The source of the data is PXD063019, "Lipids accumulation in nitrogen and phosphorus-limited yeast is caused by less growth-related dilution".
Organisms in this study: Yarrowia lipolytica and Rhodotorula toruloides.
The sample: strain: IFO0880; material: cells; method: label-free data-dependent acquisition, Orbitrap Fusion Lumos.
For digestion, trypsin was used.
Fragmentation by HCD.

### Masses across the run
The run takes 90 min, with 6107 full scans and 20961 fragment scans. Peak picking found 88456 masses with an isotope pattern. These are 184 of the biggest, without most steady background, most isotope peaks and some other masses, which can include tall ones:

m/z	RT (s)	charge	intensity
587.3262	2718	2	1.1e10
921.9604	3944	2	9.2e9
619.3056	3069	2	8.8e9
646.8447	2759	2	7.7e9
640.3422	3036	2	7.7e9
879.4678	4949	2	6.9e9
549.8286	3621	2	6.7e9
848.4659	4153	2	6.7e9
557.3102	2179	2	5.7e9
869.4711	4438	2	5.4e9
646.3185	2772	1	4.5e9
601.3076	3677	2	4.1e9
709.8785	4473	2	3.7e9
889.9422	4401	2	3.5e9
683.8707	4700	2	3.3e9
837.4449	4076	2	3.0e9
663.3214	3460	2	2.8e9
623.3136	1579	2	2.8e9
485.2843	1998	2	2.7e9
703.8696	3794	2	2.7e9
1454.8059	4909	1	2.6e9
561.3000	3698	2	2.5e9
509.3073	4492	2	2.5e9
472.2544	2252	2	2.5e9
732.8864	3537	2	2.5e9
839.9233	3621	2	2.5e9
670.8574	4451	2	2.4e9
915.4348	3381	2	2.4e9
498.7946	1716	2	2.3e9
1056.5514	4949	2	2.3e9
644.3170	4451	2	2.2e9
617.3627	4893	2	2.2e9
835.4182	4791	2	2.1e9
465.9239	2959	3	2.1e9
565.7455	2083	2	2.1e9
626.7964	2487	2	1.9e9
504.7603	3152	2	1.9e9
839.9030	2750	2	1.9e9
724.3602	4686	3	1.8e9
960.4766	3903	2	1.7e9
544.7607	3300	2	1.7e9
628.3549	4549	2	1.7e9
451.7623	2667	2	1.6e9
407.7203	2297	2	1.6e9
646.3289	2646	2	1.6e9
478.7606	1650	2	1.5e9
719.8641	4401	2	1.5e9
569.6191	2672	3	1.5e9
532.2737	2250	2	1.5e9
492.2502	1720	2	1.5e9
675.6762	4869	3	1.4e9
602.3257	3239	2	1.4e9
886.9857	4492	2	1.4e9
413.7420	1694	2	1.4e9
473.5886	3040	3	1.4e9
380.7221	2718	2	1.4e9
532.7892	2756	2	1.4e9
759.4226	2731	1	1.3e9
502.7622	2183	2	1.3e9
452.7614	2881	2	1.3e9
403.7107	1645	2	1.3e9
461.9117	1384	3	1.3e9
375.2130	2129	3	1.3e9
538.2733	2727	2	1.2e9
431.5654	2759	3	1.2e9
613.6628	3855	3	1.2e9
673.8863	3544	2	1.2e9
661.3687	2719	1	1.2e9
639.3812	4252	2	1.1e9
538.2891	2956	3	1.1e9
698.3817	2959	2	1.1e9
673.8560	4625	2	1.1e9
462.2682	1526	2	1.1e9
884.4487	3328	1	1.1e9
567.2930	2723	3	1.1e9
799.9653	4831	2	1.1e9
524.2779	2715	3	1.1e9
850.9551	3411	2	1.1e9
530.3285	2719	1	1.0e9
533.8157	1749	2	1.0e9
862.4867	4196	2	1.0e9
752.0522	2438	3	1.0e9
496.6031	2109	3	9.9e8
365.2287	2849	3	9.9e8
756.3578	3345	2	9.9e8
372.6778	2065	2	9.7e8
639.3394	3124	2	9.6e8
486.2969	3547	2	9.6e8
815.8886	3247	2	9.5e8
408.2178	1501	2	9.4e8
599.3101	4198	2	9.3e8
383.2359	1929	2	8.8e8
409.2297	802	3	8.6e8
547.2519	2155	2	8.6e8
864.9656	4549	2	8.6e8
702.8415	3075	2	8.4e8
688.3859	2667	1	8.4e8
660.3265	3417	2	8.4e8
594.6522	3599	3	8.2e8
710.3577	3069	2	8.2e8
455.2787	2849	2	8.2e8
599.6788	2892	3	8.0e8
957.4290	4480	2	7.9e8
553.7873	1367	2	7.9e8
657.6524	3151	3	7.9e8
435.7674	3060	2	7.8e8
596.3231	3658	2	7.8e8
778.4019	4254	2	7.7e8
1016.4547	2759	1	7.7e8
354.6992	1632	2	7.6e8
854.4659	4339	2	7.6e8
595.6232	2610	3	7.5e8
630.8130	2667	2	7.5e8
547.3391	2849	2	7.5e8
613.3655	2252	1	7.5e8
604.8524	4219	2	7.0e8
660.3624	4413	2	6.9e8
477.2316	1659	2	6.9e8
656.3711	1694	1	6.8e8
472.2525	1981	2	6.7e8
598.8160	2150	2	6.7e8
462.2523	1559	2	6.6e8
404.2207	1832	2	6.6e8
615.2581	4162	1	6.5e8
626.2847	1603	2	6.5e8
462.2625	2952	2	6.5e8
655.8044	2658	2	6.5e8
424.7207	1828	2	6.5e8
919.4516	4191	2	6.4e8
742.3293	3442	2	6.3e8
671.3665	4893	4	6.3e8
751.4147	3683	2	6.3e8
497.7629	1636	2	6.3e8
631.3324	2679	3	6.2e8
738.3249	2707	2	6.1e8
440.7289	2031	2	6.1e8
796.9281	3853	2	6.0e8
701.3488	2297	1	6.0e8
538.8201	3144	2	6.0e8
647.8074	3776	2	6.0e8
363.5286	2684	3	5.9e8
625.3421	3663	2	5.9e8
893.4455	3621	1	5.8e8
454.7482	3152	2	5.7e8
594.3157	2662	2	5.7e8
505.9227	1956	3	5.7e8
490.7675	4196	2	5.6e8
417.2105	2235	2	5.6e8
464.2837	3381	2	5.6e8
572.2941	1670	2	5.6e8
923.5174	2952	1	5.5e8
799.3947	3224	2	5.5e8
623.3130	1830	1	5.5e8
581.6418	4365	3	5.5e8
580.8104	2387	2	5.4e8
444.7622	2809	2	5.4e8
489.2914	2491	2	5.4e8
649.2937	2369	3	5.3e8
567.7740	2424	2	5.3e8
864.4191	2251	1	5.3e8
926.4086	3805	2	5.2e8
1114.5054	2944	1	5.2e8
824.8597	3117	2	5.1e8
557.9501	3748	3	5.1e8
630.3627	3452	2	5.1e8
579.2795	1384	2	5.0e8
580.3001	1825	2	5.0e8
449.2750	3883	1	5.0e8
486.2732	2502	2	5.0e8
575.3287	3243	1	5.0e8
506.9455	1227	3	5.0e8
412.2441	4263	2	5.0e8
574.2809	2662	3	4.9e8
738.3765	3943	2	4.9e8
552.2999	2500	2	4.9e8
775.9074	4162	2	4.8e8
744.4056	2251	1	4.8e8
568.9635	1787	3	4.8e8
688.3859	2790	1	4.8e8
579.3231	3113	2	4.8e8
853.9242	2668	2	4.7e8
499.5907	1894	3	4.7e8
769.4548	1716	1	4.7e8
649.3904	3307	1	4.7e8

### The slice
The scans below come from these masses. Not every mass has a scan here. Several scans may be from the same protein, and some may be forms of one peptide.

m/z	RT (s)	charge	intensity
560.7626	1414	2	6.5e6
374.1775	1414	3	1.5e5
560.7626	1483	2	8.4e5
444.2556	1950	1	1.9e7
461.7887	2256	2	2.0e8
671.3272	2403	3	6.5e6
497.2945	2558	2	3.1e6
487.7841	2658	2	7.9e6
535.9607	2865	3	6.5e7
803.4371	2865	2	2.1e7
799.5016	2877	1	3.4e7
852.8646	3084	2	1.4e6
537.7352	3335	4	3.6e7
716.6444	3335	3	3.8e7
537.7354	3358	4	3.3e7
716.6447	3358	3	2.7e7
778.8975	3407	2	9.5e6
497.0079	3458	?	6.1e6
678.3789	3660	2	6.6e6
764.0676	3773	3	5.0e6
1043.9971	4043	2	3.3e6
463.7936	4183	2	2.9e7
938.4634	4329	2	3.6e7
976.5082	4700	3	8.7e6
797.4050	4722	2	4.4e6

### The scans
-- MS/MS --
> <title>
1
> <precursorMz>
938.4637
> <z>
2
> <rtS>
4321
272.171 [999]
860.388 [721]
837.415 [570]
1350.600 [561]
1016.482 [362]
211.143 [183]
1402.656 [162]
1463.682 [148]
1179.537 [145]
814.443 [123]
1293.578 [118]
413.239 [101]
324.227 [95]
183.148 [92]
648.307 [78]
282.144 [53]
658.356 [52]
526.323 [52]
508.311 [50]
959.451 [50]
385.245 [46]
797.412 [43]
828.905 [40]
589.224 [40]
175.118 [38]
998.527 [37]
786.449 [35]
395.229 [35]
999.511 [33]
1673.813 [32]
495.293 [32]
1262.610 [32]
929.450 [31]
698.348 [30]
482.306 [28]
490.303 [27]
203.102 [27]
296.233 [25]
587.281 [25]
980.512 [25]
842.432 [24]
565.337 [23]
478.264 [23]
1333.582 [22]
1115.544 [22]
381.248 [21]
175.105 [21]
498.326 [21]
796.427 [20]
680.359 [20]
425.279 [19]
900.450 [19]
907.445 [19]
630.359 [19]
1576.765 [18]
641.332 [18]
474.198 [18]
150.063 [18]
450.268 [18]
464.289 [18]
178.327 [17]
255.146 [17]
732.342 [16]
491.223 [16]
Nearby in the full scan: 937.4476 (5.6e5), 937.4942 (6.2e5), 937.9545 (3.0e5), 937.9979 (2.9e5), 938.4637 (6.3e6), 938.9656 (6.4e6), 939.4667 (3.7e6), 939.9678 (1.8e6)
Putative peptide: TTPLIGNYGVPDNFDPR [0.99]
From: Carbamoyl phosphate synthase arginine-specific small chain (FGENESH: predicted gene_3.481, A0A0K3C8U1)
Assigned peaks:
- 175.105: a2
- 175.118: y1
- 183.148: internal PL-CO
- 203.102: b2
- 211.143: internal PL
- 255.146: y2-NH3
- 272.171: y2
- 282.144: b3-H2O
- 324.227: internal PLI
- 381.248: internal PLIG
- 385.245: a4
- 395.229: b4-H2O
- 413.239: b4
- 474.198: internal PDNF
- 495.293: internal PLIGN
- 498.326: a5
- 508.311: b5-H2O
- 526.323: b5
- 565.337: b6-H2O
- 589.224: internal PDNFD
- 648.307: y5
- 658.356: internal PLIGNY
- 680.359: b7-NH3
- 732.342: y13++
- 828.905: y15-NH3++
- 837.415: y15++
- 842.432: b8-H2O
- 860.388: y7
- 900.450: b9-NH3
- 929.450: prec-H2O++
- 959.451: y8
- 998.527: b10-H2O
- 999.511: b10-NH3
- 1016.482: y9
- 1179.537: y10
- 1293.578: y11
- 1333.582: y12-NH3
- 1350.600: y12
- 1463.682: y13
- 1576.765: y14
- 1673.813: y15

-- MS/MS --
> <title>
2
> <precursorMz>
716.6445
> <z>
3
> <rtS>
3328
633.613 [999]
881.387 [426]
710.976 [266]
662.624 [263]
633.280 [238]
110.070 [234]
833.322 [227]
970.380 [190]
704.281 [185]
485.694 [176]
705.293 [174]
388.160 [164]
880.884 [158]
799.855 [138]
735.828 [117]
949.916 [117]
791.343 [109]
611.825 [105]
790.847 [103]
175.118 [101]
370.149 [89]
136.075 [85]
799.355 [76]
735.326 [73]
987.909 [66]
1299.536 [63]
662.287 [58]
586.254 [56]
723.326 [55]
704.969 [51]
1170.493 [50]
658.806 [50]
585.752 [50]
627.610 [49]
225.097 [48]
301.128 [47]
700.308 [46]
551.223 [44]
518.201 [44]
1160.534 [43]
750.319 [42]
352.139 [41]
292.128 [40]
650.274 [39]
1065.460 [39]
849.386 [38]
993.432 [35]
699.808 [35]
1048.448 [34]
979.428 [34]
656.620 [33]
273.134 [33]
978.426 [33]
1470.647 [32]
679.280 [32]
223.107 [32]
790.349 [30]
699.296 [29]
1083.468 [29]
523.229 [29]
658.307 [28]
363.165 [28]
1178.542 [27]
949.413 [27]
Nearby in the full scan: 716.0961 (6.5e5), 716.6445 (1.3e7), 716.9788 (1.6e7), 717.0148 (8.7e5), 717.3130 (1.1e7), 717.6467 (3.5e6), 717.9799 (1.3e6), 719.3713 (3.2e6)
Putative peptide: YSHYQAVESLHEWC[+125.0477]DR [0.99]
From: Carbamoyl phosphate synthase arginine-specific small chain (FGENESH: predicted gene_3.481, A0A0K3C8U1)
Assigned peaks:
- 110.070: imm(H)
- 136.075: imm(Y)
- 175.118: y1
- 223.107: a2
- 225.097: internal SH
- 273.134: internal HY-CO
- 292.128: internal YQ
- 301.128: internal HY
- 363.165: internal YQA
- 370.149: b3-H2O
- 388.160: b3
- 485.694: y6++
- 518.201: y3
- 523.229: a4
- 551.223: b4
- 585.752: y8++
- 586.254: y8++ iso1
- 633.280: y14+++
- 650.274: y9++
- 658.307: b11++
- 662.287: y15+++
- 679.280: b5
- 699.808: y10++
- 700.308: y10++ iso1
- 704.281: y4
- 735.326: y11++
- 735.828: y11++ iso1
- 750.319: b6
- 790.349: y12-H2O++
- 790.847: y12-NH3++
- 791.343: y12-NH3++ iso1
- 799.355: y12++
- 799.855: y12++ iso1
- 833.322: y5
- 849.386: b7
- 880.884: y13++
- 949.413: y14++
- 970.380: y6
- 978.426: b8
- 979.428: b8 iso1
- 1065.460: b9
- 1083.468: y7
- 1160.534: b10-H2O
- 1170.493: y8
- 1178.542: b10
- 1299.536: y9

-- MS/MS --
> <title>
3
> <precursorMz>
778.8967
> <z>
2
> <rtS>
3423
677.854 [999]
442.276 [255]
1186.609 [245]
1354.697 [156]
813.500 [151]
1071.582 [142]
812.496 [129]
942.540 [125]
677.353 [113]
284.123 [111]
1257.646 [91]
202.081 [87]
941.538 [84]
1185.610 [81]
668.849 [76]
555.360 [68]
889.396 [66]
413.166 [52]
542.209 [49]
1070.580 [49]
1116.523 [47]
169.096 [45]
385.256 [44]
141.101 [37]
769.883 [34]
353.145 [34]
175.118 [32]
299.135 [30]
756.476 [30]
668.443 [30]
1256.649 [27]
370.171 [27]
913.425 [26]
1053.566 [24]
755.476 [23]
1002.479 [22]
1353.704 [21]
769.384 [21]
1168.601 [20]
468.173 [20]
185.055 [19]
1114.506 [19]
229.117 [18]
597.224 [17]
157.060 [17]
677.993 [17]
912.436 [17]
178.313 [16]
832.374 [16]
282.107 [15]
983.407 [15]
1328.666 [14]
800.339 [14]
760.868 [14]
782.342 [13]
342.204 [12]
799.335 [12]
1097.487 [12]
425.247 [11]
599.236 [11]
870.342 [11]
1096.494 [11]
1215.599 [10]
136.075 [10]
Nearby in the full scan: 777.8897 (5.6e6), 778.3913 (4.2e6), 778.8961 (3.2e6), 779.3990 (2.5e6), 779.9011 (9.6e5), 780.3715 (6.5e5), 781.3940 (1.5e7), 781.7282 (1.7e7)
Putative peptide: VELVNLGGGEGEEVR [0.90]
From: ABC transporter (FGENESH: predicted gene_10.311, A0A0K3CKX5)
Assigned peaks:
- 175.118: y1
- 229.117: b2
- 342.204: b3
- 769.883: prec-H2O++
- 832.374: y8
- 889.396: y9
- 1002.479: y10
- 1116.523: y11
- 1215.599: y12
- 1328.666: y13

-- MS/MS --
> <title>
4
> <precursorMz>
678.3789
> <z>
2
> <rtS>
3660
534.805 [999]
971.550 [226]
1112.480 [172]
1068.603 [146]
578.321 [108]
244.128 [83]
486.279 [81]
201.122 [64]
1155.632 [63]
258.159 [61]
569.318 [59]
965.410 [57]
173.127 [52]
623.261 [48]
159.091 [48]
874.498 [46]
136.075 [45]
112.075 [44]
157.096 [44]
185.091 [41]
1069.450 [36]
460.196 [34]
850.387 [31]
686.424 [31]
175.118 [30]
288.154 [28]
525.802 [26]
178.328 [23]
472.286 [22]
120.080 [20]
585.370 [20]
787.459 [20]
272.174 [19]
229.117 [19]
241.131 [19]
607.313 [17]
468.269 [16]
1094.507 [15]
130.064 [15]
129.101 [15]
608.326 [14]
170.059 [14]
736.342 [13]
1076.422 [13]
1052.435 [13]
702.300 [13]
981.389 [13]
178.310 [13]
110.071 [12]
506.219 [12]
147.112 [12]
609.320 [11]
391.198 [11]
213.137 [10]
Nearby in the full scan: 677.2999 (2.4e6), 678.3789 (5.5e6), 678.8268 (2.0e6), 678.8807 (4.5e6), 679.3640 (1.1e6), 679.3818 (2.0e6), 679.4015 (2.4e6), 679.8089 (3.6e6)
Putative peptide: SLSPPSTTLSLPR [0.99]
From: Uncharacterized protein (AAT19DRAFT_11304, A0A2S9ZXR5)
Assigned peaks:
- 157.096: internal SP-CO
- 173.127: a2
- 175.118: y1
- 185.091: internal SP
- 201.122: b2
- 272.174: y2
- 288.154: b3
- 472.286: y4
- 486.279: y9++
- 525.802: y10-H2O++
- 534.805: y10++
- 569.318: y11-H2O++
- 578.321: y11++
- 585.370: y5
- 686.424: y6
- 787.459: y7
- 874.498: y8
- 971.550: y9
- 1068.603: y10
- 1155.632: y11

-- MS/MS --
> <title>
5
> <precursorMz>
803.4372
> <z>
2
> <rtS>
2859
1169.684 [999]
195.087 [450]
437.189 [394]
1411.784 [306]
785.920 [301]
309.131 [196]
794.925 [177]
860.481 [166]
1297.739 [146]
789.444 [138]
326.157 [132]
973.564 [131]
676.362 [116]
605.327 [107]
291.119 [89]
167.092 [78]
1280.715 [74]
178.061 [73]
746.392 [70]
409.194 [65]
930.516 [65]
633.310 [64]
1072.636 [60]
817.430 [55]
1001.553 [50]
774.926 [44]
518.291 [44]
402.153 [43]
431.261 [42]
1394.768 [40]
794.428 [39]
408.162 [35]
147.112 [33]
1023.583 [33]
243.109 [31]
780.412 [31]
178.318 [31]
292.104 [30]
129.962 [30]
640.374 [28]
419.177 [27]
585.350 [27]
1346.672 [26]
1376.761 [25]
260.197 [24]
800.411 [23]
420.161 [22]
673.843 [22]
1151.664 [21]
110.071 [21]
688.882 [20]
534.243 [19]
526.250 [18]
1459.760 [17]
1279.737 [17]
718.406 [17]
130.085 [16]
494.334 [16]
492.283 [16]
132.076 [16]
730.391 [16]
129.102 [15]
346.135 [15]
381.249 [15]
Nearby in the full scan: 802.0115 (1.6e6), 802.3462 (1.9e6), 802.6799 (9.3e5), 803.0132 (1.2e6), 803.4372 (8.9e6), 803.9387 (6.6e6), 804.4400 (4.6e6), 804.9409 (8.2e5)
Putative peptide: GHNQPVLALASSGNIK [0.99]
From: Carbamoyl phosphate synthase arginine-specific small chain (FGENESH: predicted gene_3.481, A0A0K3C8U1)
Assigned peaks:
- 110.071: imm(H)
- 129.102: y1-H2O
- 130.085: y1-NH3
- 147.112: y1
- 167.092: a2
- 195.087: b2
- 243.109: internal NQ
- 260.197: y2
- 291.119: b3-H2O
- 292.104: b3-NH3
- 309.131: b3
- 346.135: internal SSGN
- 381.249: internal PVLA
- 409.194: a4
- 419.177: b4-H2O
- 420.161: b4-NH3
- 431.261: y4
- 437.189: b4
- 494.334: internal PVLAL
- 518.291: y5
- 534.243: b5
- 585.350: y12++
- 605.327: y6
- 633.310: b6
- 640.374: y13-H2O++
- 673.843: b14++
- 676.362: y7
- 730.391: b15++
- 746.392: b7
- 774.926: y15++
- 789.444: y8
- 794.428: prec-H2O++
- 794.925: prec-NH3++
- 800.411: b8-NH3
- 817.430: b8
- 860.481: y9
- 930.516: b9
- 973.564: y10
- 1001.553: b10
- 1072.636: y11
- 1151.664: y12-H2O
- 1169.684: y12
- 1279.737: y13-H2O
- 1280.715: y13-NH3
- 1297.739: y13
- 1346.672: b14
- 1394.768: y14-NH3
- 1411.784: y14
- 1459.760: b15

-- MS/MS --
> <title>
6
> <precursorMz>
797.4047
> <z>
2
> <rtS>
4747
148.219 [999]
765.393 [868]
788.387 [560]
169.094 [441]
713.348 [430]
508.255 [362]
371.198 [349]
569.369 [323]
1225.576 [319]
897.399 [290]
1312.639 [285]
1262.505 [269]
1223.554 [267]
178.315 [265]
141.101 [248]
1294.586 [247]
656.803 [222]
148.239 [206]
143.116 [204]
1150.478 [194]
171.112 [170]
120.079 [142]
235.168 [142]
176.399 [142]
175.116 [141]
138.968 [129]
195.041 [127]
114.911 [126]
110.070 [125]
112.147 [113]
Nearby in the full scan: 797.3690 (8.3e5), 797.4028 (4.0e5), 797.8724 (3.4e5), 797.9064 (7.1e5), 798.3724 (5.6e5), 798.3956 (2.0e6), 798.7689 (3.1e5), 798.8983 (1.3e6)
Putative peptide: not identified

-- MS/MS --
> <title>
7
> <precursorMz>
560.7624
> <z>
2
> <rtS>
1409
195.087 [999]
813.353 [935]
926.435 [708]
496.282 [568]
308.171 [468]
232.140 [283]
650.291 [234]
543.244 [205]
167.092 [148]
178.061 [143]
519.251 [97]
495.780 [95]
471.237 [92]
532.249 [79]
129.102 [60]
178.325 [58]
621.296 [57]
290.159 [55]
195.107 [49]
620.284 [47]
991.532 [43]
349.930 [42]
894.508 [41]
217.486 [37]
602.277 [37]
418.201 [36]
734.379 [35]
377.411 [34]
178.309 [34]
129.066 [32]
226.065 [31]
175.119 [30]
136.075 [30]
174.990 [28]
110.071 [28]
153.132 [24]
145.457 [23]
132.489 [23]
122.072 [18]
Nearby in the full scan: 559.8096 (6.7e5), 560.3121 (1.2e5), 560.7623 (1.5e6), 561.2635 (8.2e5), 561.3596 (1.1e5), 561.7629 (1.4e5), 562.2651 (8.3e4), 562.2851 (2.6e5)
Putative peptide: GHIYMTAN[+0.9840]GR [0.95]
From: Aspartate aminotransferase (FGENESH: predicted gene_1.503, A0A0K3C7K8)
Assigned peaks:
- 110.071: imm(H)
- 136.075: imm(Y)
- 167.092: a2
- 175.119: y1
- 195.087: b2
- 232.140: y2
- 290.159: b3-H2O
- 308.171: b3
- 418.201: y4
- 471.237: b4
- 519.251: y5
- 532.249: y9++
- 602.277: b5
- 650.291: y6
- 813.353: y7
- 926.435: y8

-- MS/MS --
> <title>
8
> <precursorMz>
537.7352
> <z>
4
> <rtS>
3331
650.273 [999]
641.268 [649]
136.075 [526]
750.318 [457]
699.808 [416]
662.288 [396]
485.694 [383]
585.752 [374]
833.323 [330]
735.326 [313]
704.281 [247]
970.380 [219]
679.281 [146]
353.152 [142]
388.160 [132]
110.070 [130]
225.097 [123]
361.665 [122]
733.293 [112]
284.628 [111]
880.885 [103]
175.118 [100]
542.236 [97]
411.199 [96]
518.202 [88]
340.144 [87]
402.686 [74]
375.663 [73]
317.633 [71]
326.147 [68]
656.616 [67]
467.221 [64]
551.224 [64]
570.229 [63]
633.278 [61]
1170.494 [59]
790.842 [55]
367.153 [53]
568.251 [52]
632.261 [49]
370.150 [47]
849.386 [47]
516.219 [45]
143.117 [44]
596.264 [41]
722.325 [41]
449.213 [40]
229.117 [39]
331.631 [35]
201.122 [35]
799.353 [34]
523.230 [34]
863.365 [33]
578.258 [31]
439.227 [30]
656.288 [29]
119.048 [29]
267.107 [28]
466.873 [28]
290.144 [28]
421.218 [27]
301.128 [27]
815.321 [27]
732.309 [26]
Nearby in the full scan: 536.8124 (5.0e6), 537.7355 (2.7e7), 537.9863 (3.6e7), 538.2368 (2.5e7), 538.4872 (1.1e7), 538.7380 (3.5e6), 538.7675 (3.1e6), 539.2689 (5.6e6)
Same neutral mass as scan 2, in a different charge state and at about the same time. Shared peaks include scan 2's y8++, y9++, y10++, y11++, y12++, y13++, y14+++ and y15+++.
Putative peptide: YSHYQAVESLHEWC[+125.0477]DR [0.99]
From: Carbamoyl phosphate synthase arginine-specific small chain (FGENESH: predicted gene_3.481, A0A0K3C8U1)
Assigned peaks:
- 110.070: imm(H)
- 136.075: imm(Y)
- 175.118: y1
- 201.122: internal SL
- 225.097: internal SH
- 229.117: internal VE
- 267.107: b4-H2O++
- 290.144: y2
- 301.128: internal HY
- 331.631: b5-NH3++
- 340.144: b5++
- 367.153: b6-NH3++
- 370.150: b3-H2O
- 375.663: b6++
- 388.160: b3
- 466.873: y10+++
- 467.221: internal ESLH
- 485.694: y6++
- 516.219: internal SHYQ
- 518.202: y3
- 523.230: a4
- 542.236: y7++
- 551.224: b4
- 585.752: y8++
- 633.278: y14+++
- 641.268: y9-H2O++
- 650.273: y9++
- 662.288: y15+++
- 679.281: b5
- 699.808: y10++
- 704.281: y4
- 722.325: a6
- 732.309: b6-H2O
- 733.293: b6-NH3
- 735.326: y11++
- 750.318: b6
- 790.842: y12-NH3++
- 799.353: y12++
- 833.323: y5
- 849.386: b7
- 880.885: y13++
- 970.380: y6
- 1170.494: y8

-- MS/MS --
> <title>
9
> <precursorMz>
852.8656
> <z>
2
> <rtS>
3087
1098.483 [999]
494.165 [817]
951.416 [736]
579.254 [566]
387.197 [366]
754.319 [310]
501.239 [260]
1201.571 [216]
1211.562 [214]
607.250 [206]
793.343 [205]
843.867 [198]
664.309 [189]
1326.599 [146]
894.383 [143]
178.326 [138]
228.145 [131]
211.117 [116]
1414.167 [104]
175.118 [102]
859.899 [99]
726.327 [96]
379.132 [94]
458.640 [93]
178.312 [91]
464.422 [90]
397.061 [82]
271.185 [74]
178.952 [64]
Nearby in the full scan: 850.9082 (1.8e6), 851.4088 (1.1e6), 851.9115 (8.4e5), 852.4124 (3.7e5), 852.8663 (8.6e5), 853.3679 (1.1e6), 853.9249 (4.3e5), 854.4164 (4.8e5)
Putative peptide: ARC[+47.9847]DIFGTEYNPDR [0.90]
From: Small ribosomal subunit protein mS33 (FGENESH: predicted gene_7.183, A0A0K3CH63)
Assigned peaks:
- 175.118: y1
- 211.117: b2-NH3
- 228.145: b2
- 379.132: b3
- 387.197: y3
- 494.165: b4
- 501.239: y4
- 579.254: a5
- 607.250: b5
- 664.309: y5
- 754.319: b6
- 793.343: y6
- 843.867: prec-H2O++
- 894.383: y7
- 951.416: y8
- 1098.483: y9
- 1211.562: y10
- 1326.599: y11

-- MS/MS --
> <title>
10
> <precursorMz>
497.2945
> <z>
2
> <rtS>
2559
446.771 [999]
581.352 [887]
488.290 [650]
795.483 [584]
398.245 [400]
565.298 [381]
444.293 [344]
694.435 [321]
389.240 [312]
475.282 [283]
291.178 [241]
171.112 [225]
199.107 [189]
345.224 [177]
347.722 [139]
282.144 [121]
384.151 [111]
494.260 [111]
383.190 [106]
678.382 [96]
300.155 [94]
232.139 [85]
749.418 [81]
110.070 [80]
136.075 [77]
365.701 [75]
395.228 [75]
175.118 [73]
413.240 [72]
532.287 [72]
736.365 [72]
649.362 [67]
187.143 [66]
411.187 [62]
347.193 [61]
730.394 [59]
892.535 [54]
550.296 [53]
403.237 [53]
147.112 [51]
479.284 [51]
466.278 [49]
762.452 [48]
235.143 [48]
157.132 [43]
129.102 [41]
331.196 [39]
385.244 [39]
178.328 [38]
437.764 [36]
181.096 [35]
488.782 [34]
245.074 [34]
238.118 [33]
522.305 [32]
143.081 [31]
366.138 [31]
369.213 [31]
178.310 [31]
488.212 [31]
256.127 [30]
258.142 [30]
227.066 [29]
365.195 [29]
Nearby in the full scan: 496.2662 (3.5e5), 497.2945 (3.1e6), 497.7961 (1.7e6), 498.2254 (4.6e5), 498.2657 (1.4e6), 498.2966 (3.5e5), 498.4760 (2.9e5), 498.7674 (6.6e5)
Putative peptide: TPTLHVLGR [0.99]
From: RHTO0S04e01508g1_1 (RHTO0S_04e01508g, A0A061APM9)
Assigned peaks:
- 110.070: imm(H)
- 171.112: a2
- 175.118: y1
- 181.096: b2-H2O
- 199.107: b2
- 232.139: y2
- 282.144: b3-H2O
- 291.178: y5++
- 300.155: b3
- 345.224: y3
- 347.722: y6++
- 385.244: a4
- 389.240: y7-H2O++
- 395.228: b4-H2O
- 398.245: y7++
- 413.240: b4
- 437.764: y8-H2O++
- 444.293: y4
- 446.771: y8++
- 488.290: prec-H2O++
- 488.782: prec-NH3++
- 522.305: a5
- 532.287: b5-H2O
- 550.296: b5
- 581.352: y5
- 649.362: b6
- 694.435: y6
- 762.452: b7
- 795.483: y7
- 892.535: y8

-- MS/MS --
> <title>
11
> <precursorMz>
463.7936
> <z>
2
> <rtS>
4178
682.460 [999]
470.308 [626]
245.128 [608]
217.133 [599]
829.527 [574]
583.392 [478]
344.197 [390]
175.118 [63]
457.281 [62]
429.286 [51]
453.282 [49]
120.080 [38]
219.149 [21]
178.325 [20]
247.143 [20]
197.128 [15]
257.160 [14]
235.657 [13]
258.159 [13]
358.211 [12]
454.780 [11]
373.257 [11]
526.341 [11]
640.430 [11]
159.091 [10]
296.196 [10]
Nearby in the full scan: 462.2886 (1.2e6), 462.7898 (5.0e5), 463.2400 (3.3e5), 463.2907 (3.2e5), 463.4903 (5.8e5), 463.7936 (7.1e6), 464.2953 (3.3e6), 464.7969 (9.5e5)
Putative peptide: PFVLPVVR [0.99]
From: Aspartate aminotransferase (FGENESH: predicted gene_1.503, A0A0K3C7K8)
Assigned peaks:
- 120.080: imm(F)
- 175.118: y1
- 197.128: internal PV
- 217.133: a2
- 219.149: internal FV-CO
- 235.657: y4++
- 245.128: b2
- 247.143: internal FV
- 257.160: y2-NH3
- 296.196: internal PVV
- 344.197: b3
- 373.257: y3
- 429.286: a4
- 453.282: y4-NH3
- 457.281: b4
- 470.308: y4
- 583.392: y5
- 682.460: y6
- 829.527: y7

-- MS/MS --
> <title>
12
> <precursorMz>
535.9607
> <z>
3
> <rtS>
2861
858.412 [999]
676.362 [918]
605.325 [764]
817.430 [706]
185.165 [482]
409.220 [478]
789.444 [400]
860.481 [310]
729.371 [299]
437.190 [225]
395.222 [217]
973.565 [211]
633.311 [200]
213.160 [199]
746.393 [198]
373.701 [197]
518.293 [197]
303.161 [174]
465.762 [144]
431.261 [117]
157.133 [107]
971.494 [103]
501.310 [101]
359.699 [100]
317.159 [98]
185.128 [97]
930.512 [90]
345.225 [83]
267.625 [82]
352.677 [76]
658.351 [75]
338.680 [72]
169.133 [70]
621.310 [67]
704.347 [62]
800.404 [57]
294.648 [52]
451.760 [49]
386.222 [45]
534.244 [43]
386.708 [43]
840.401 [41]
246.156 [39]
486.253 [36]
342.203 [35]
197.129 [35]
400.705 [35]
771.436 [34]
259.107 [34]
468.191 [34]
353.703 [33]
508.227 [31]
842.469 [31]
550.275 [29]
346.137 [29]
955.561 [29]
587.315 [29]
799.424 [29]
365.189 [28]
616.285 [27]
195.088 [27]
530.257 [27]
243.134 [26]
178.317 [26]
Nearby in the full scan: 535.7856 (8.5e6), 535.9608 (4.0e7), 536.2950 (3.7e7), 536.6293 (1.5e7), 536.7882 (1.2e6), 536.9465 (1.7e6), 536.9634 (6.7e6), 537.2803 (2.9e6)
The same neutral mass as scan 5, at another charge and at about the same time. The peaks in common include scan 5's b9, y4, y5, y6, y7, y8, y9 and y10.
Putative peptide: GHNQPVLALASSGNIK [0.99]
From: Carbamoyl phosphate synthase arginine-specific small chain (FGENESH: predicted gene_3.481, A0A0K3C8U1)
Assigned peaks:
- 157.133: internal LA-CO
- 169.133: internal PV-CO
- 185.128: internal LA
- 185.165: internal VL-CO
- 195.088: b2
- 197.129: internal PV
- 213.160: internal VL
- 267.625: b5++
- 317.159: b6++
- 346.137: internal SSGN
- 365.189: b7-NH3++
- 373.701: b7++
- 386.222: y8-H2O++
- 395.222: y8++
- 400.705: b8-NH3++
- 409.220: b8++
- 431.261: y4
- 437.190: b4
- 465.762: b9++
- 518.293: y5
- 534.244: b5
- 587.315: y6-H2O
- 605.325: y6
- 616.285: b6-NH3
- 633.311: b6
- 658.351: y7-H2O
- 676.362: y7
- 729.371: b7-NH3
- 746.393: b7
- 771.436: y8-H2O
- 789.444: y8
- 799.424: b8-H2O
- 800.404: b8-NH3
- 817.430: b8
- 842.469: y9-H2O
- 860.481: y9
- 930.512: b9
- 955.561: y10-H2O
- 973.565: y10

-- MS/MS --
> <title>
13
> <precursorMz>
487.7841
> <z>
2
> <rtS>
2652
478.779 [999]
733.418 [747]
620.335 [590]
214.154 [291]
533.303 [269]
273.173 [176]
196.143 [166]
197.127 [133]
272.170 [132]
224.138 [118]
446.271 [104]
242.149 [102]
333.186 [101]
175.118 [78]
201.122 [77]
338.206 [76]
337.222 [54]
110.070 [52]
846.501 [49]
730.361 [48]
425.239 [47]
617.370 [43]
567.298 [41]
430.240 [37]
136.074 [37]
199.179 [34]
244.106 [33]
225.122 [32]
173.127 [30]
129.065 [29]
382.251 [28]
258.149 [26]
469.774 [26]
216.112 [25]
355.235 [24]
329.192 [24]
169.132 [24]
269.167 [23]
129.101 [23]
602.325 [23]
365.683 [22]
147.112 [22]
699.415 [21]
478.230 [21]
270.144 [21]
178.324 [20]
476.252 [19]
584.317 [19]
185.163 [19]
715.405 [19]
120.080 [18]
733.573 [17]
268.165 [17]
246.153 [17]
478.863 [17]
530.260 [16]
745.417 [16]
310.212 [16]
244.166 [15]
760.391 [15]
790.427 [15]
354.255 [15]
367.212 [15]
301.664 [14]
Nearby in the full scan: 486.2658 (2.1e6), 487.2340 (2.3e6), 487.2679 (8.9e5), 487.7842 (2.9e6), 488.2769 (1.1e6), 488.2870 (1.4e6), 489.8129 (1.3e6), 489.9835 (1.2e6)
Putative peptide: QILSSLSAR [0.99]
From: ABC transporter (FGENESH: predicted gene_10.311, A0A0K3CKX5)
Assigned peaks:
- 173.127: internal LS-CO
- 175.118: y1
- 201.122: internal LS
- 214.154: a2
- 224.138: b2-H2O
- 225.122: b2-NH3
- 242.149: b2
- 246.153: y2
- 258.149: y5-H2O++
- 301.664: y6-H2O++
- 333.186: y3
- 337.222: b3-H2O
- 338.206: b3-NH3
- 355.235: b3
- 367.212: y7++
- 425.239: b4-NH3
- 446.271: y4
- 478.779: prec-H2O++
- 533.303: y5
- 602.325: y6-H2O
- 620.335: y6
- 715.405: y7-H2O
- 733.418: y7
- 846.501: y8

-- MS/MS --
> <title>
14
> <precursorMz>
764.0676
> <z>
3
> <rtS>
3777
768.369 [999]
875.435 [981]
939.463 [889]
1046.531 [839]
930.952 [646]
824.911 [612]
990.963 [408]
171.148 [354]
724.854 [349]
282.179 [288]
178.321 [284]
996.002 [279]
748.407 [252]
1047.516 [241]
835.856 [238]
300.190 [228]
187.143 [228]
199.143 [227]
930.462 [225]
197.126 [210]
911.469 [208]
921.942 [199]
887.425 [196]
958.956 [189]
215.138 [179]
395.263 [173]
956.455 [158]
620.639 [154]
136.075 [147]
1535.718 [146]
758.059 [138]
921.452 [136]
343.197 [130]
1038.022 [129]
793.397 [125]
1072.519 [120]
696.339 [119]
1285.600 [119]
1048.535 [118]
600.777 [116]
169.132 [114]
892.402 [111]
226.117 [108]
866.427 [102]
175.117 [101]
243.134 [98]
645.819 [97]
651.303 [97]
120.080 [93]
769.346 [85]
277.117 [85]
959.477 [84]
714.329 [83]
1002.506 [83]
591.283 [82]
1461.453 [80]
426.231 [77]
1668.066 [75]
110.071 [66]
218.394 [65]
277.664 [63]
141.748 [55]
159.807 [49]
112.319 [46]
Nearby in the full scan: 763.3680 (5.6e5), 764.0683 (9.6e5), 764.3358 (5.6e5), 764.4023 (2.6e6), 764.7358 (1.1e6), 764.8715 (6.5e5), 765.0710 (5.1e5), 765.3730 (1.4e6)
Putative peptide: VVTIQTISGTGANHYGGAFLQR [0.99]
From: Aspartate aminotransferase (FGENESH: predicted gene_1.503, A0A0K3C7K8)
Assigned peaks:
- 110.071: imm(H)
- 120.080: imm(F)
- 136.075: imm(Y)
- 171.148: a2
- 175.117: y1
- 187.143: internal TI-CO
- 197.126: internal TI-H2O
- 199.143: b2
- 215.138: internal TI
- 282.179: b3-H2O
- 300.190: b3
- 343.197: internal TIQ
- 395.263: b4-H2O
- 645.819: y12++
- 696.339: y13++
- 724.854: y14++
- 748.407: y7
- 758.059: prec-H2O+++
- 768.369: y15++
- 824.911: y16++
- 866.427: y17-H2O++
- 875.435: y17++
- 911.469: y8
- 930.462: y18-H2O++
- 930.952: y18-NH3++
- 939.463: y18++
- 996.002: y19++
- 1038.022: y20-NH3++
- 1046.531: y20++
- 1048.535: y9
- 1535.718: y15

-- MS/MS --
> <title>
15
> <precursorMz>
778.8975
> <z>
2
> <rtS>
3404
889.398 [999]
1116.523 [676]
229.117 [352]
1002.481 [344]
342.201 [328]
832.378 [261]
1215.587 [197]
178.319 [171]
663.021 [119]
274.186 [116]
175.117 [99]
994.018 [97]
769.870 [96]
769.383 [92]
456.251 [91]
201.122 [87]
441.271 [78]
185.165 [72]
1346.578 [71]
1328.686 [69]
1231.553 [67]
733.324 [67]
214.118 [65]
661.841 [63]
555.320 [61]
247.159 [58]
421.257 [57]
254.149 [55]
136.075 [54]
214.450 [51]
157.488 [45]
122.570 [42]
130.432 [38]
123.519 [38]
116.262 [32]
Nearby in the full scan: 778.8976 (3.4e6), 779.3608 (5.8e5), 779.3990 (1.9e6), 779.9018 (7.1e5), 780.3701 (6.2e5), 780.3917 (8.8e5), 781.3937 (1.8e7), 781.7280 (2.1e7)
Same precursor as scan 3 and at about the same time. The peaks in common include that scan's b3, y1, y8, y9, y10, y11, y12 and y13.
Putative peptide: VELVNLGGGEGEEVR [0.99]
From: ABC transporter (FGENESH: predicted gene_10.311, A0A0K3CKX5)
Assigned peaks:
- 175.117: y1
- 201.122: a2
- 214.118: internal VN
- 229.117: b2
- 274.186: y2
- 342.201: b3
- 441.271: b4
- 832.378: y8
- 889.398: y9
- 1002.481: y10
- 1116.523: y11
- 1215.587: y12
- 1328.686: y13

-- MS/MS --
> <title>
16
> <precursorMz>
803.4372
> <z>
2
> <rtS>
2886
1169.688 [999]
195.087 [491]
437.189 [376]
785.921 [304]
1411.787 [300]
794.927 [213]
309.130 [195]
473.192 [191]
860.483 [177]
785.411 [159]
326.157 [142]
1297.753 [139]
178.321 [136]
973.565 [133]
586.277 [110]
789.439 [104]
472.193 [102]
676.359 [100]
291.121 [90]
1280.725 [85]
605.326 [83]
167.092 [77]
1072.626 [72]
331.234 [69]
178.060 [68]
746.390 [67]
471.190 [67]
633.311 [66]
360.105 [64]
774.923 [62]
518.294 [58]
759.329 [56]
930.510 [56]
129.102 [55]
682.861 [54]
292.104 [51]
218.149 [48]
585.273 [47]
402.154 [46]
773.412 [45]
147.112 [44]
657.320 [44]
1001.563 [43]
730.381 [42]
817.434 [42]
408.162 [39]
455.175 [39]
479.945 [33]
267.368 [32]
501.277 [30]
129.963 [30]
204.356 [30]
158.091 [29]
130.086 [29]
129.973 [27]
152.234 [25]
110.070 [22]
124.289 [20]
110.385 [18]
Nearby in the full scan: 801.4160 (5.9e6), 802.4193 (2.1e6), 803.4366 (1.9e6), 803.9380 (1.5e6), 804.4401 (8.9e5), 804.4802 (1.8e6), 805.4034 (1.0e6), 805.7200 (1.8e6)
The same precursor as scan 5 and at about the same time. Recurring here: scan 5's y8, y9, y10, y11, y12, y13, y14 and y15++.
Putative peptide: GHNQPVLALASSGNIK [0.99]
From: Carbamoyl phosphate synthase arginine-specific small chain (FGENESH: predicted gene_3.481, A0A0K3C8U1)
Assigned peaks:
- 110.070: imm(H)
- 129.102: y1-H2O
- 130.086: y1-NH3
- 147.112: y1
- 167.092: a2
- 195.087: b2
- 291.121: b3-H2O
- 292.104: b3-NH3
- 309.130: b3
- 437.189: b4
- 501.277: b10++
- 518.294: y5
- 605.326: y6
- 633.311: b6
- 676.359: y7
- 730.381: b15++
- 746.390: b7
- 774.923: y15++
- 789.439: y8
- 794.927: prec-NH3++
- 817.434: b8
- 860.483: y9
- 930.510: b9
- 973.565: y10
- 1001.563: b10
- 1072.626: y11
- 1169.688: y12
- 1280.725: y13-NH3
- 1297.753: y13
- 1411.787: y14

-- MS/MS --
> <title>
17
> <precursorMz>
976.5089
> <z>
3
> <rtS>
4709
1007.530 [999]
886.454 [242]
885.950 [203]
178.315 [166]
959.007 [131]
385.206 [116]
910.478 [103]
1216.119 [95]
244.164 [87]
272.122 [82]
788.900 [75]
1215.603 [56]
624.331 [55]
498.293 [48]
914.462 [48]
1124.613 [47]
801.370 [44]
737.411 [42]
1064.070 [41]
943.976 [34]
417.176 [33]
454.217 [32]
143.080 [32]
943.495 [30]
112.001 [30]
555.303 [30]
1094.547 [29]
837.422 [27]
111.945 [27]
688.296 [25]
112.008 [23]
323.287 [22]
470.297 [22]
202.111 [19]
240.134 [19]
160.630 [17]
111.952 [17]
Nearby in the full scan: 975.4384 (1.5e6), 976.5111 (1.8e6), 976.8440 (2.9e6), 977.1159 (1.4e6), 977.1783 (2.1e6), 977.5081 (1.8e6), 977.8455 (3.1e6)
Putative peptide: AAELLGC[+125.0477]IPPPPVLESTPSVTRPQDSK [0.50]
From: a variant or close relative of BY PROTMAP: gi|342319741|gb|EGU11688.1| Proteophosphoglycan ppg4 [Rhodotorula glutinis ATCC 204091] (FGENESH: predicted gene_6.438, A0A0K3CGH8), if the peptide is right
Assigned peaks:
- 143.080: b2
- 272.122: b3
- 385.206: b4
- 470.297: a5
- 498.293: b5
- 555.303: b6
- 910.478: y17-H2O++
- 959.007: y18-H2O++
- 1007.530: y19-H2O++
- 1064.070: y20-H2O++
- 1215.603: y22++

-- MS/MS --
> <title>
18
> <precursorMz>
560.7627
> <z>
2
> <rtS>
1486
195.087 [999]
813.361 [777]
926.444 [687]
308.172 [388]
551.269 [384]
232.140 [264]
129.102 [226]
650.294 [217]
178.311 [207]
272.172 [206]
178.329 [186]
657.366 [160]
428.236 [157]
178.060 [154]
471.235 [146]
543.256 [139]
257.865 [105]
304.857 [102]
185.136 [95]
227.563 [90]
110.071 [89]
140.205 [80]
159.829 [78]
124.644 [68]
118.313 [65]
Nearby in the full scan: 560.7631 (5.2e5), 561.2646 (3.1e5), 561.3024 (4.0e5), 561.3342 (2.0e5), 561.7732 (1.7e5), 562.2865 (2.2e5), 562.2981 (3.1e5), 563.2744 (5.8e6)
The same precursor as scan 7. Shared peaks include that scan's b2, b3, b4, y2, y6, y7 and y8.
Putative peptide: GHIYMTAN[+0.9840]GR [0.80]
From: Aspartate aminotransferase (FGENESH: predicted gene_1.503, A0A0K3C7K8), if the peptide is right
Assigned peaks:
- 110.071: imm(H)
- 195.087: b2
- 232.140: y2
- 308.172: b3
- 471.235: b4
- 650.294: y6
- 813.361: y7
- 926.444: y8

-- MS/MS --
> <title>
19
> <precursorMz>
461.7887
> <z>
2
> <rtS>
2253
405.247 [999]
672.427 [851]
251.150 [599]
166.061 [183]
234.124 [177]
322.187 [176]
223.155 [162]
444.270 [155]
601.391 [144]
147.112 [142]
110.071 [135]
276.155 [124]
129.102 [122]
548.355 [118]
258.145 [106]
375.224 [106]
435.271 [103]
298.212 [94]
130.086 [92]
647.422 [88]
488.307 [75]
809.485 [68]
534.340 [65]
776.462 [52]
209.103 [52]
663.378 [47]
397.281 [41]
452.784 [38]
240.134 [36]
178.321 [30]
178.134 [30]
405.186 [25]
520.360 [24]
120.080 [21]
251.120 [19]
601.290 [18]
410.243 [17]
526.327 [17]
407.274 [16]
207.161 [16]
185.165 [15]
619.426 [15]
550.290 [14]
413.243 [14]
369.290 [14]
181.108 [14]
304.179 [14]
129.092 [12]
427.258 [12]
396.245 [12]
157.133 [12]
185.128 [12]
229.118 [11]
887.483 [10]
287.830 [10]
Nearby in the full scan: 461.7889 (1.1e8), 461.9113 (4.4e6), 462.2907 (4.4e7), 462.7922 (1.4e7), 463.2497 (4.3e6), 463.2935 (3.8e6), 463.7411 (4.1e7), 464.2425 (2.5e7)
Putative peptide: LHALLVEK [0.99]
From: Aspartate aminotransferase (FGENESH: predicted gene_1.503, A0A0K3C7K8)
Assigned peaks:
- 110.071: imm(H)
- 129.102: y1-H2O
- 130.086: y1-NH3
- 147.112: y1
- 157.133: internal AL-CO
- 181.108: internal HA-CO
- 185.128: internal AL
- 209.103: internal HA
- 223.155: a2
- 229.118: internal VE
- 251.150: b2
- 258.145: y2-H2O
- 276.155: y2
- 298.212: internal ALL
- 304.179: b3-H2O
- 322.187: b3
- 375.224: y3
- 396.245: y7-H2O++
- 397.281: internal ALLV
- 405.247: y7++
- 407.274: a4
- 435.271: b4
- 452.784: prec-H2O++
- 488.307: y4
- 520.360: a5
- 548.355: b5
- 601.391: y5
- 619.426: a6
- 647.422: b6
- 672.427: y6
- 776.462: b7
- 809.485: y7

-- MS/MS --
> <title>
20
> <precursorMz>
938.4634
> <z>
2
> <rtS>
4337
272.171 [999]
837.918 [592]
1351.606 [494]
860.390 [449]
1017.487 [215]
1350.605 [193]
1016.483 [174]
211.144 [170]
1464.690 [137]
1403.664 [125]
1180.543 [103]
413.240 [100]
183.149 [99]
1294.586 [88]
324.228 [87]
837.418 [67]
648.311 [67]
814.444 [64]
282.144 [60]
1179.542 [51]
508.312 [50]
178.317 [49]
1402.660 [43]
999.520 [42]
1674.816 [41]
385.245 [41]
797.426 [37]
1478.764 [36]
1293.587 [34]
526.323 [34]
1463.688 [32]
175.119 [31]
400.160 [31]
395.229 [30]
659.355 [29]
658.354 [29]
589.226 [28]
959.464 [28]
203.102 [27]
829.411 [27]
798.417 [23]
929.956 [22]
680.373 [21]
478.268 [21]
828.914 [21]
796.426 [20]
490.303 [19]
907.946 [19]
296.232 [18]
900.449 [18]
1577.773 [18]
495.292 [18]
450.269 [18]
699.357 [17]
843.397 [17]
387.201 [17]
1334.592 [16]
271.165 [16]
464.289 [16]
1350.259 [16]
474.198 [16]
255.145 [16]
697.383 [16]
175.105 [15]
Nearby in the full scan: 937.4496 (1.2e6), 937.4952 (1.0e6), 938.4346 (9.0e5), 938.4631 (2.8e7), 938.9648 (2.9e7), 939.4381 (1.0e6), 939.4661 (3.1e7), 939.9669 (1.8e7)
The same precursor as scan 1 and at about the same time. Recurring here: that scan's y7, y8, y9, y10, y11, y12, y13 and y15++.
Putative peptide: TTPLIGNYGVPDNFDPR [0.99]
From: Carbamoyl phosphate synthase arginine-specific small chain (FGENESH: predicted gene_3.481, A0A0K3C8U1)
Assigned peaks:
- 175.119: y1
- 183.149: internal PL-CO
- 203.102: b2
- 211.144: internal PL
- 255.145: y2-NH3
- 272.171: y2
- 282.144: b3-H2O
- 324.228: internal PLI
- 385.245: a4
- 387.201: y3
- 395.229: b4-H2O
- 413.240: b4
- 474.198: internal PDNF
- 495.292: internal PLIGN
- 508.312: b5-H2O
- 526.323: b5
- 589.226: internal PDNFD
- 648.311: y5
- 658.354: internal PLIGNY
- 697.383: b7
- 837.418: y15++
- 860.390: y7
- 900.449: b9-NH3
- 929.956: prec-NH3++
- 959.464: y8
- 999.520: b10-NH3
- 1016.483: y9
- 1017.487: y9 iso1
- 1179.542: y10
- 1293.587: y11
- 1350.605: y12
- 1463.688: y13

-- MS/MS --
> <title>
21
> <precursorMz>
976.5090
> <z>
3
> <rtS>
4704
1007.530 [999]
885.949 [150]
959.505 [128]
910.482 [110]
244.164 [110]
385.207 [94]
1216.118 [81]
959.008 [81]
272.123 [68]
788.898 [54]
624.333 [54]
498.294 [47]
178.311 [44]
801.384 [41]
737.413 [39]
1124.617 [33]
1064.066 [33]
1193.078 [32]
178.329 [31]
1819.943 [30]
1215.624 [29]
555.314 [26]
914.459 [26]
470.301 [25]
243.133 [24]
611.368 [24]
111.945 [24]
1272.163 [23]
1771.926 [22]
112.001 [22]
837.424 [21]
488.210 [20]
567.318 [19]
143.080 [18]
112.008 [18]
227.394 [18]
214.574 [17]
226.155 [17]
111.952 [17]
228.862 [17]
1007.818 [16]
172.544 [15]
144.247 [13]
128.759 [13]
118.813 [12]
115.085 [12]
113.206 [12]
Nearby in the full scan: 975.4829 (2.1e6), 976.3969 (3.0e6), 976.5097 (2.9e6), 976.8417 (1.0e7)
Putative peptide: AAELLGC[+125.0477]IPPPPVLESTPSVTRPQDSK [0.60]
From: a variant or close relative of BY PROTMAP: gi|342319741|gb|EGU11688.1| Proteophosphoglycan ppg4 [Rhodotorula glutinis ATCC 204091] (FGENESH: predicted gene_6.438, A0A0K3CGH8), if the peptide is right
Assigned peaks:
- 115.085: a2
- 143.080: b2
- 243.133: internal EL
- 272.123: b3
- 385.207: b4
- 498.294: b5
- 555.314: b6
- 910.482: y17-H2O++
- 959.008: y18-H2O++
- 959.505: y18-NH3++
- 1007.530: y19-H2O++
- 1064.066: y20-H2O++
- 1215.624: y11
- 1272.163: y23++
- 1819.943: y17-H2O

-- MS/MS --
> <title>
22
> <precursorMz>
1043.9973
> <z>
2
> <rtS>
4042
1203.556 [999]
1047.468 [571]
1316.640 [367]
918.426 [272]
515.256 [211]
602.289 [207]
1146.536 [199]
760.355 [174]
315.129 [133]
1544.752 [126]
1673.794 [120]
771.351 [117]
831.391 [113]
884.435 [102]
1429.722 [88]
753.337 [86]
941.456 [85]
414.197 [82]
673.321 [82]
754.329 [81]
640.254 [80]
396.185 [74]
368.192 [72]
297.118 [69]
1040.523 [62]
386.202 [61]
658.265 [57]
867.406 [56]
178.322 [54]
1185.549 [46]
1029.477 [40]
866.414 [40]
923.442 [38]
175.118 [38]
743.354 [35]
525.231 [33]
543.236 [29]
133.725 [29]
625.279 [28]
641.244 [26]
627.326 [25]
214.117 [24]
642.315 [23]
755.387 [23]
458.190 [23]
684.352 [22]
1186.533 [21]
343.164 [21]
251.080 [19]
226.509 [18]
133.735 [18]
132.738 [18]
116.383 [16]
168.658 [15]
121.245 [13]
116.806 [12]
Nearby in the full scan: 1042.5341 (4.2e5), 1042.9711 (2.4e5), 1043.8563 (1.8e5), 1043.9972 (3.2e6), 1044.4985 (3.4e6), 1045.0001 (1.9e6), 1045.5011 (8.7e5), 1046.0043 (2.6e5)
Putative peptide: EANVEDLLGVESASASPNER [0.99]
From: UPF0183 domain protein (FGENESH: predicted gene_11.257, A0A0K3CN54)
Assigned peaks:
- 175.118: y1
- 214.117: internal NV
- 297.118: b3-H2O
- 315.129: b3
- 386.202: a4
- 396.185: b4-H2O
- 414.197: b4
- 458.190: internal NVED
- 515.256: y4
- 525.231: b5-H2O
- 543.236: b5
- 602.289: y5
- 640.254: b6-H2O
- 641.244: b6-NH3
- 658.265: b6
- 673.321: y6
- 743.354: a7
- 753.337: b7-H2O
- 754.329: b7-NH3
- 760.355: y7
- 771.351: b7
- 831.391: y8
- 867.406: b8-NH3
- 884.435: b8
- 918.426: y9
- 923.442: b9-H2O
- 941.456: b9
- 1040.523: b10
- 1047.468: y10
- 1146.536: y11
- 1185.549: y12-H2O
- 1186.533: y12-NH3
- 1203.556: y12
- 1316.640: y13
- 1429.722: y14
- 1544.752: y15
- 1673.794: y16

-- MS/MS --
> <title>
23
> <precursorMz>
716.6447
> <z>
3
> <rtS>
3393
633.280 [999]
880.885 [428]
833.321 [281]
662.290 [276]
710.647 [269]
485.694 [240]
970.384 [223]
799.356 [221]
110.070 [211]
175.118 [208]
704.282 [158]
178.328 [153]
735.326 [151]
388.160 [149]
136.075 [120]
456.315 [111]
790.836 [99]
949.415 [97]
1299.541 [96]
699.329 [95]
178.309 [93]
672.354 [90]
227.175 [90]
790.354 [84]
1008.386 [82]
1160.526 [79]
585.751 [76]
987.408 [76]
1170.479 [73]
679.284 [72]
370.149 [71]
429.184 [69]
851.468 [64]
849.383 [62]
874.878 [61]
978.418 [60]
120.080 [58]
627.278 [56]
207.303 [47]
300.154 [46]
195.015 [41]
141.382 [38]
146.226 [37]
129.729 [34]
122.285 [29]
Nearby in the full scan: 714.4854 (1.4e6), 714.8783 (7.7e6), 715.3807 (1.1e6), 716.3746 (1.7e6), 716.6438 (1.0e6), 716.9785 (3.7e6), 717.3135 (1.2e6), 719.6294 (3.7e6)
The same neutral mass as scan 8, in a different charge state. Recurring here: scan 8's y6, y6++, y8++, y11++, y12++, y13++, y14+++ and y15+++.
Putative peptide: YSHYQAVESLHEWC[+125.0477]DR [0.99]
From: Carbamoyl phosphate synthase arginine-specific small chain (FGENESH: predicted gene_3.481, A0A0K3C8U1)
Assigned peaks:
- 110.070: imm(H)
- 136.075: imm(Y)
- 175.118: y1
- 300.154: internal AVE
- 370.149: b3-H2O
- 388.160: b3
- 429.184: internal HYQ
- 485.694: y6++
- 585.751: y8++
- 633.280: y14+++
- 662.290: y15+++
- 679.284: b5
- 704.282: y4
- 710.647: prec-H2O+++
- 735.326: y11++
- 790.354: y12-H2O++
- 790.836: y12-NH3++
- 799.356: y12++
- 833.321: y5
- 849.383: b7
- 880.885: y13++
- 949.415: y14++
- 970.384: y6
- 978.418: b8
- 987.408: b15++
- 1160.526: b10-H2O
- 1299.541: y9

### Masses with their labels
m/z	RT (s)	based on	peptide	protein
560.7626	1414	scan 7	GHIYMTAN[+0.9840]GR	Aspartate aminotransferase (A0A0K3C7K8)
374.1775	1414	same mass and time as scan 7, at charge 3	GHIYMTAN[+0.9840]GR	Aspartate aminotransferase (A0A0K3C7K8)
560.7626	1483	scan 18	GHIYMTAN[+0.9840]GR (uncertain)	Aspartate aminotransferase (A0A0K3C7K8), if the peptide is right
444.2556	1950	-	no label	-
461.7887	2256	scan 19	LHALLVEK	Aspartate aminotransferase (A0A0K3C7K8)
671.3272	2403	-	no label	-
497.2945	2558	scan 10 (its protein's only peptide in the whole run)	TPTLHVLGR	RHTO0S04e01508g1_1 (A0A061APM9) (rests on one peptide)
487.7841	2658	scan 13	QILSSLSAR	ABC transporter (A0A0K3CKX5)
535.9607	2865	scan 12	GHNQPVLALASSGNIK	Carbamoyl phosphate synthase arginine-specific small chain (A0A0K3C8U1)
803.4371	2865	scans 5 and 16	GHNQPVLALASSGNIK	Carbamoyl phosphate synthase arginine-specific small chain (A0A0K3C8U1)
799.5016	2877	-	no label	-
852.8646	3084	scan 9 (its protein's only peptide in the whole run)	ARC[+47.9847]DIFGTEYNPDR	Small ribosomal subunit protein mS33 (A0A0K3CH63) (rests on one peptide)
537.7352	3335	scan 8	YSHYQAVESLHEWC[+125.0477]DR	Carbamoyl phosphate synthase arginine-specific small chain (A0A0K3C8U1)
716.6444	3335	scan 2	YSHYQAVESLHEWC[+125.0477]DR	Carbamoyl phosphate synthase arginine-specific small chain (A0A0K3C8U1)
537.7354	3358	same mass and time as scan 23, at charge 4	YSHYQAVESLHEWC[+125.0477]DR	Carbamoyl phosphate synthase arginine-specific small chain (A0A0K3C8U1)
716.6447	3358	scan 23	YSHYQAVESLHEWC[+125.0477]DR	Carbamoyl phosphate synthase arginine-specific small chain (A0A0K3C8U1)
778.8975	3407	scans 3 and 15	VELVNLGGGEGEEVR	ABC transporter (A0A0K3CKX5)
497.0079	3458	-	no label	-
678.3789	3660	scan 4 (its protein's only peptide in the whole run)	SLSPPSTTLSLPR	Uncharacterized protein (A0A2S9ZXR5) (rests on one peptide)
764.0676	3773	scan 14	VVTIQTISGTGANHYGGAFLQR	Aspartate aminotransferase (A0A0K3C7K8)
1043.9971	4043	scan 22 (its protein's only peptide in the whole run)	EANVEDLLGVESASASPNER	UPF0183 domain protein (A0A0K3CN54) (rests on one peptide)
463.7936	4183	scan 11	PFVLPVVR	Aspartate aminotransferase (A0A0K3C7K8)
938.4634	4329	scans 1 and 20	TTPLIGNYGVPDNFDPR	Carbamoyl phosphate synthase arginine-specific small chain (A0A0K3C8U1)
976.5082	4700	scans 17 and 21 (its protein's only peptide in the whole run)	AAELLGC[+125.0477]IPPPPVLESTPSVTRPQDSK (uncertain)	a variant or close relative of BY PROTMAP: gi|342319741|gb|EGU11688.1| Proteophosphoglycan ppg4 [Rhodotorula glutinis ATCC 204091] (A0A0K3CGH8), if the peptide is right (rests on one peptide)
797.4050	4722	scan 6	no label	-

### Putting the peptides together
- Scans 1, 2, 5, 8, 12, 16, 20 and 23: 3 peptides of Carbamoyl phosphate synthase arginine-specific small chain (FGENESH: predicted gene_3.481, A0A0K3C8U1). These scans cover residues 90-106, 136-151 and 320-335 of its 441 residues.
- Scans 3, 13 and 15: 2 peptides of ABC transporter (FGENESH: predicted gene_10.311, A0A0K3CKX5). These scans cover residues 453-461 and 498-512 of its 1050 residues.
- Scans 7, 11, 14 and 19: 4 peptides of Aspartate aminotransferase (FGENESH: predicted gene_1.503, A0A0K3C7K8). These scans cover residues 75-82, 128-149, 371-378 and 416-425 of its 451 residues. Scan 18 may belong here too.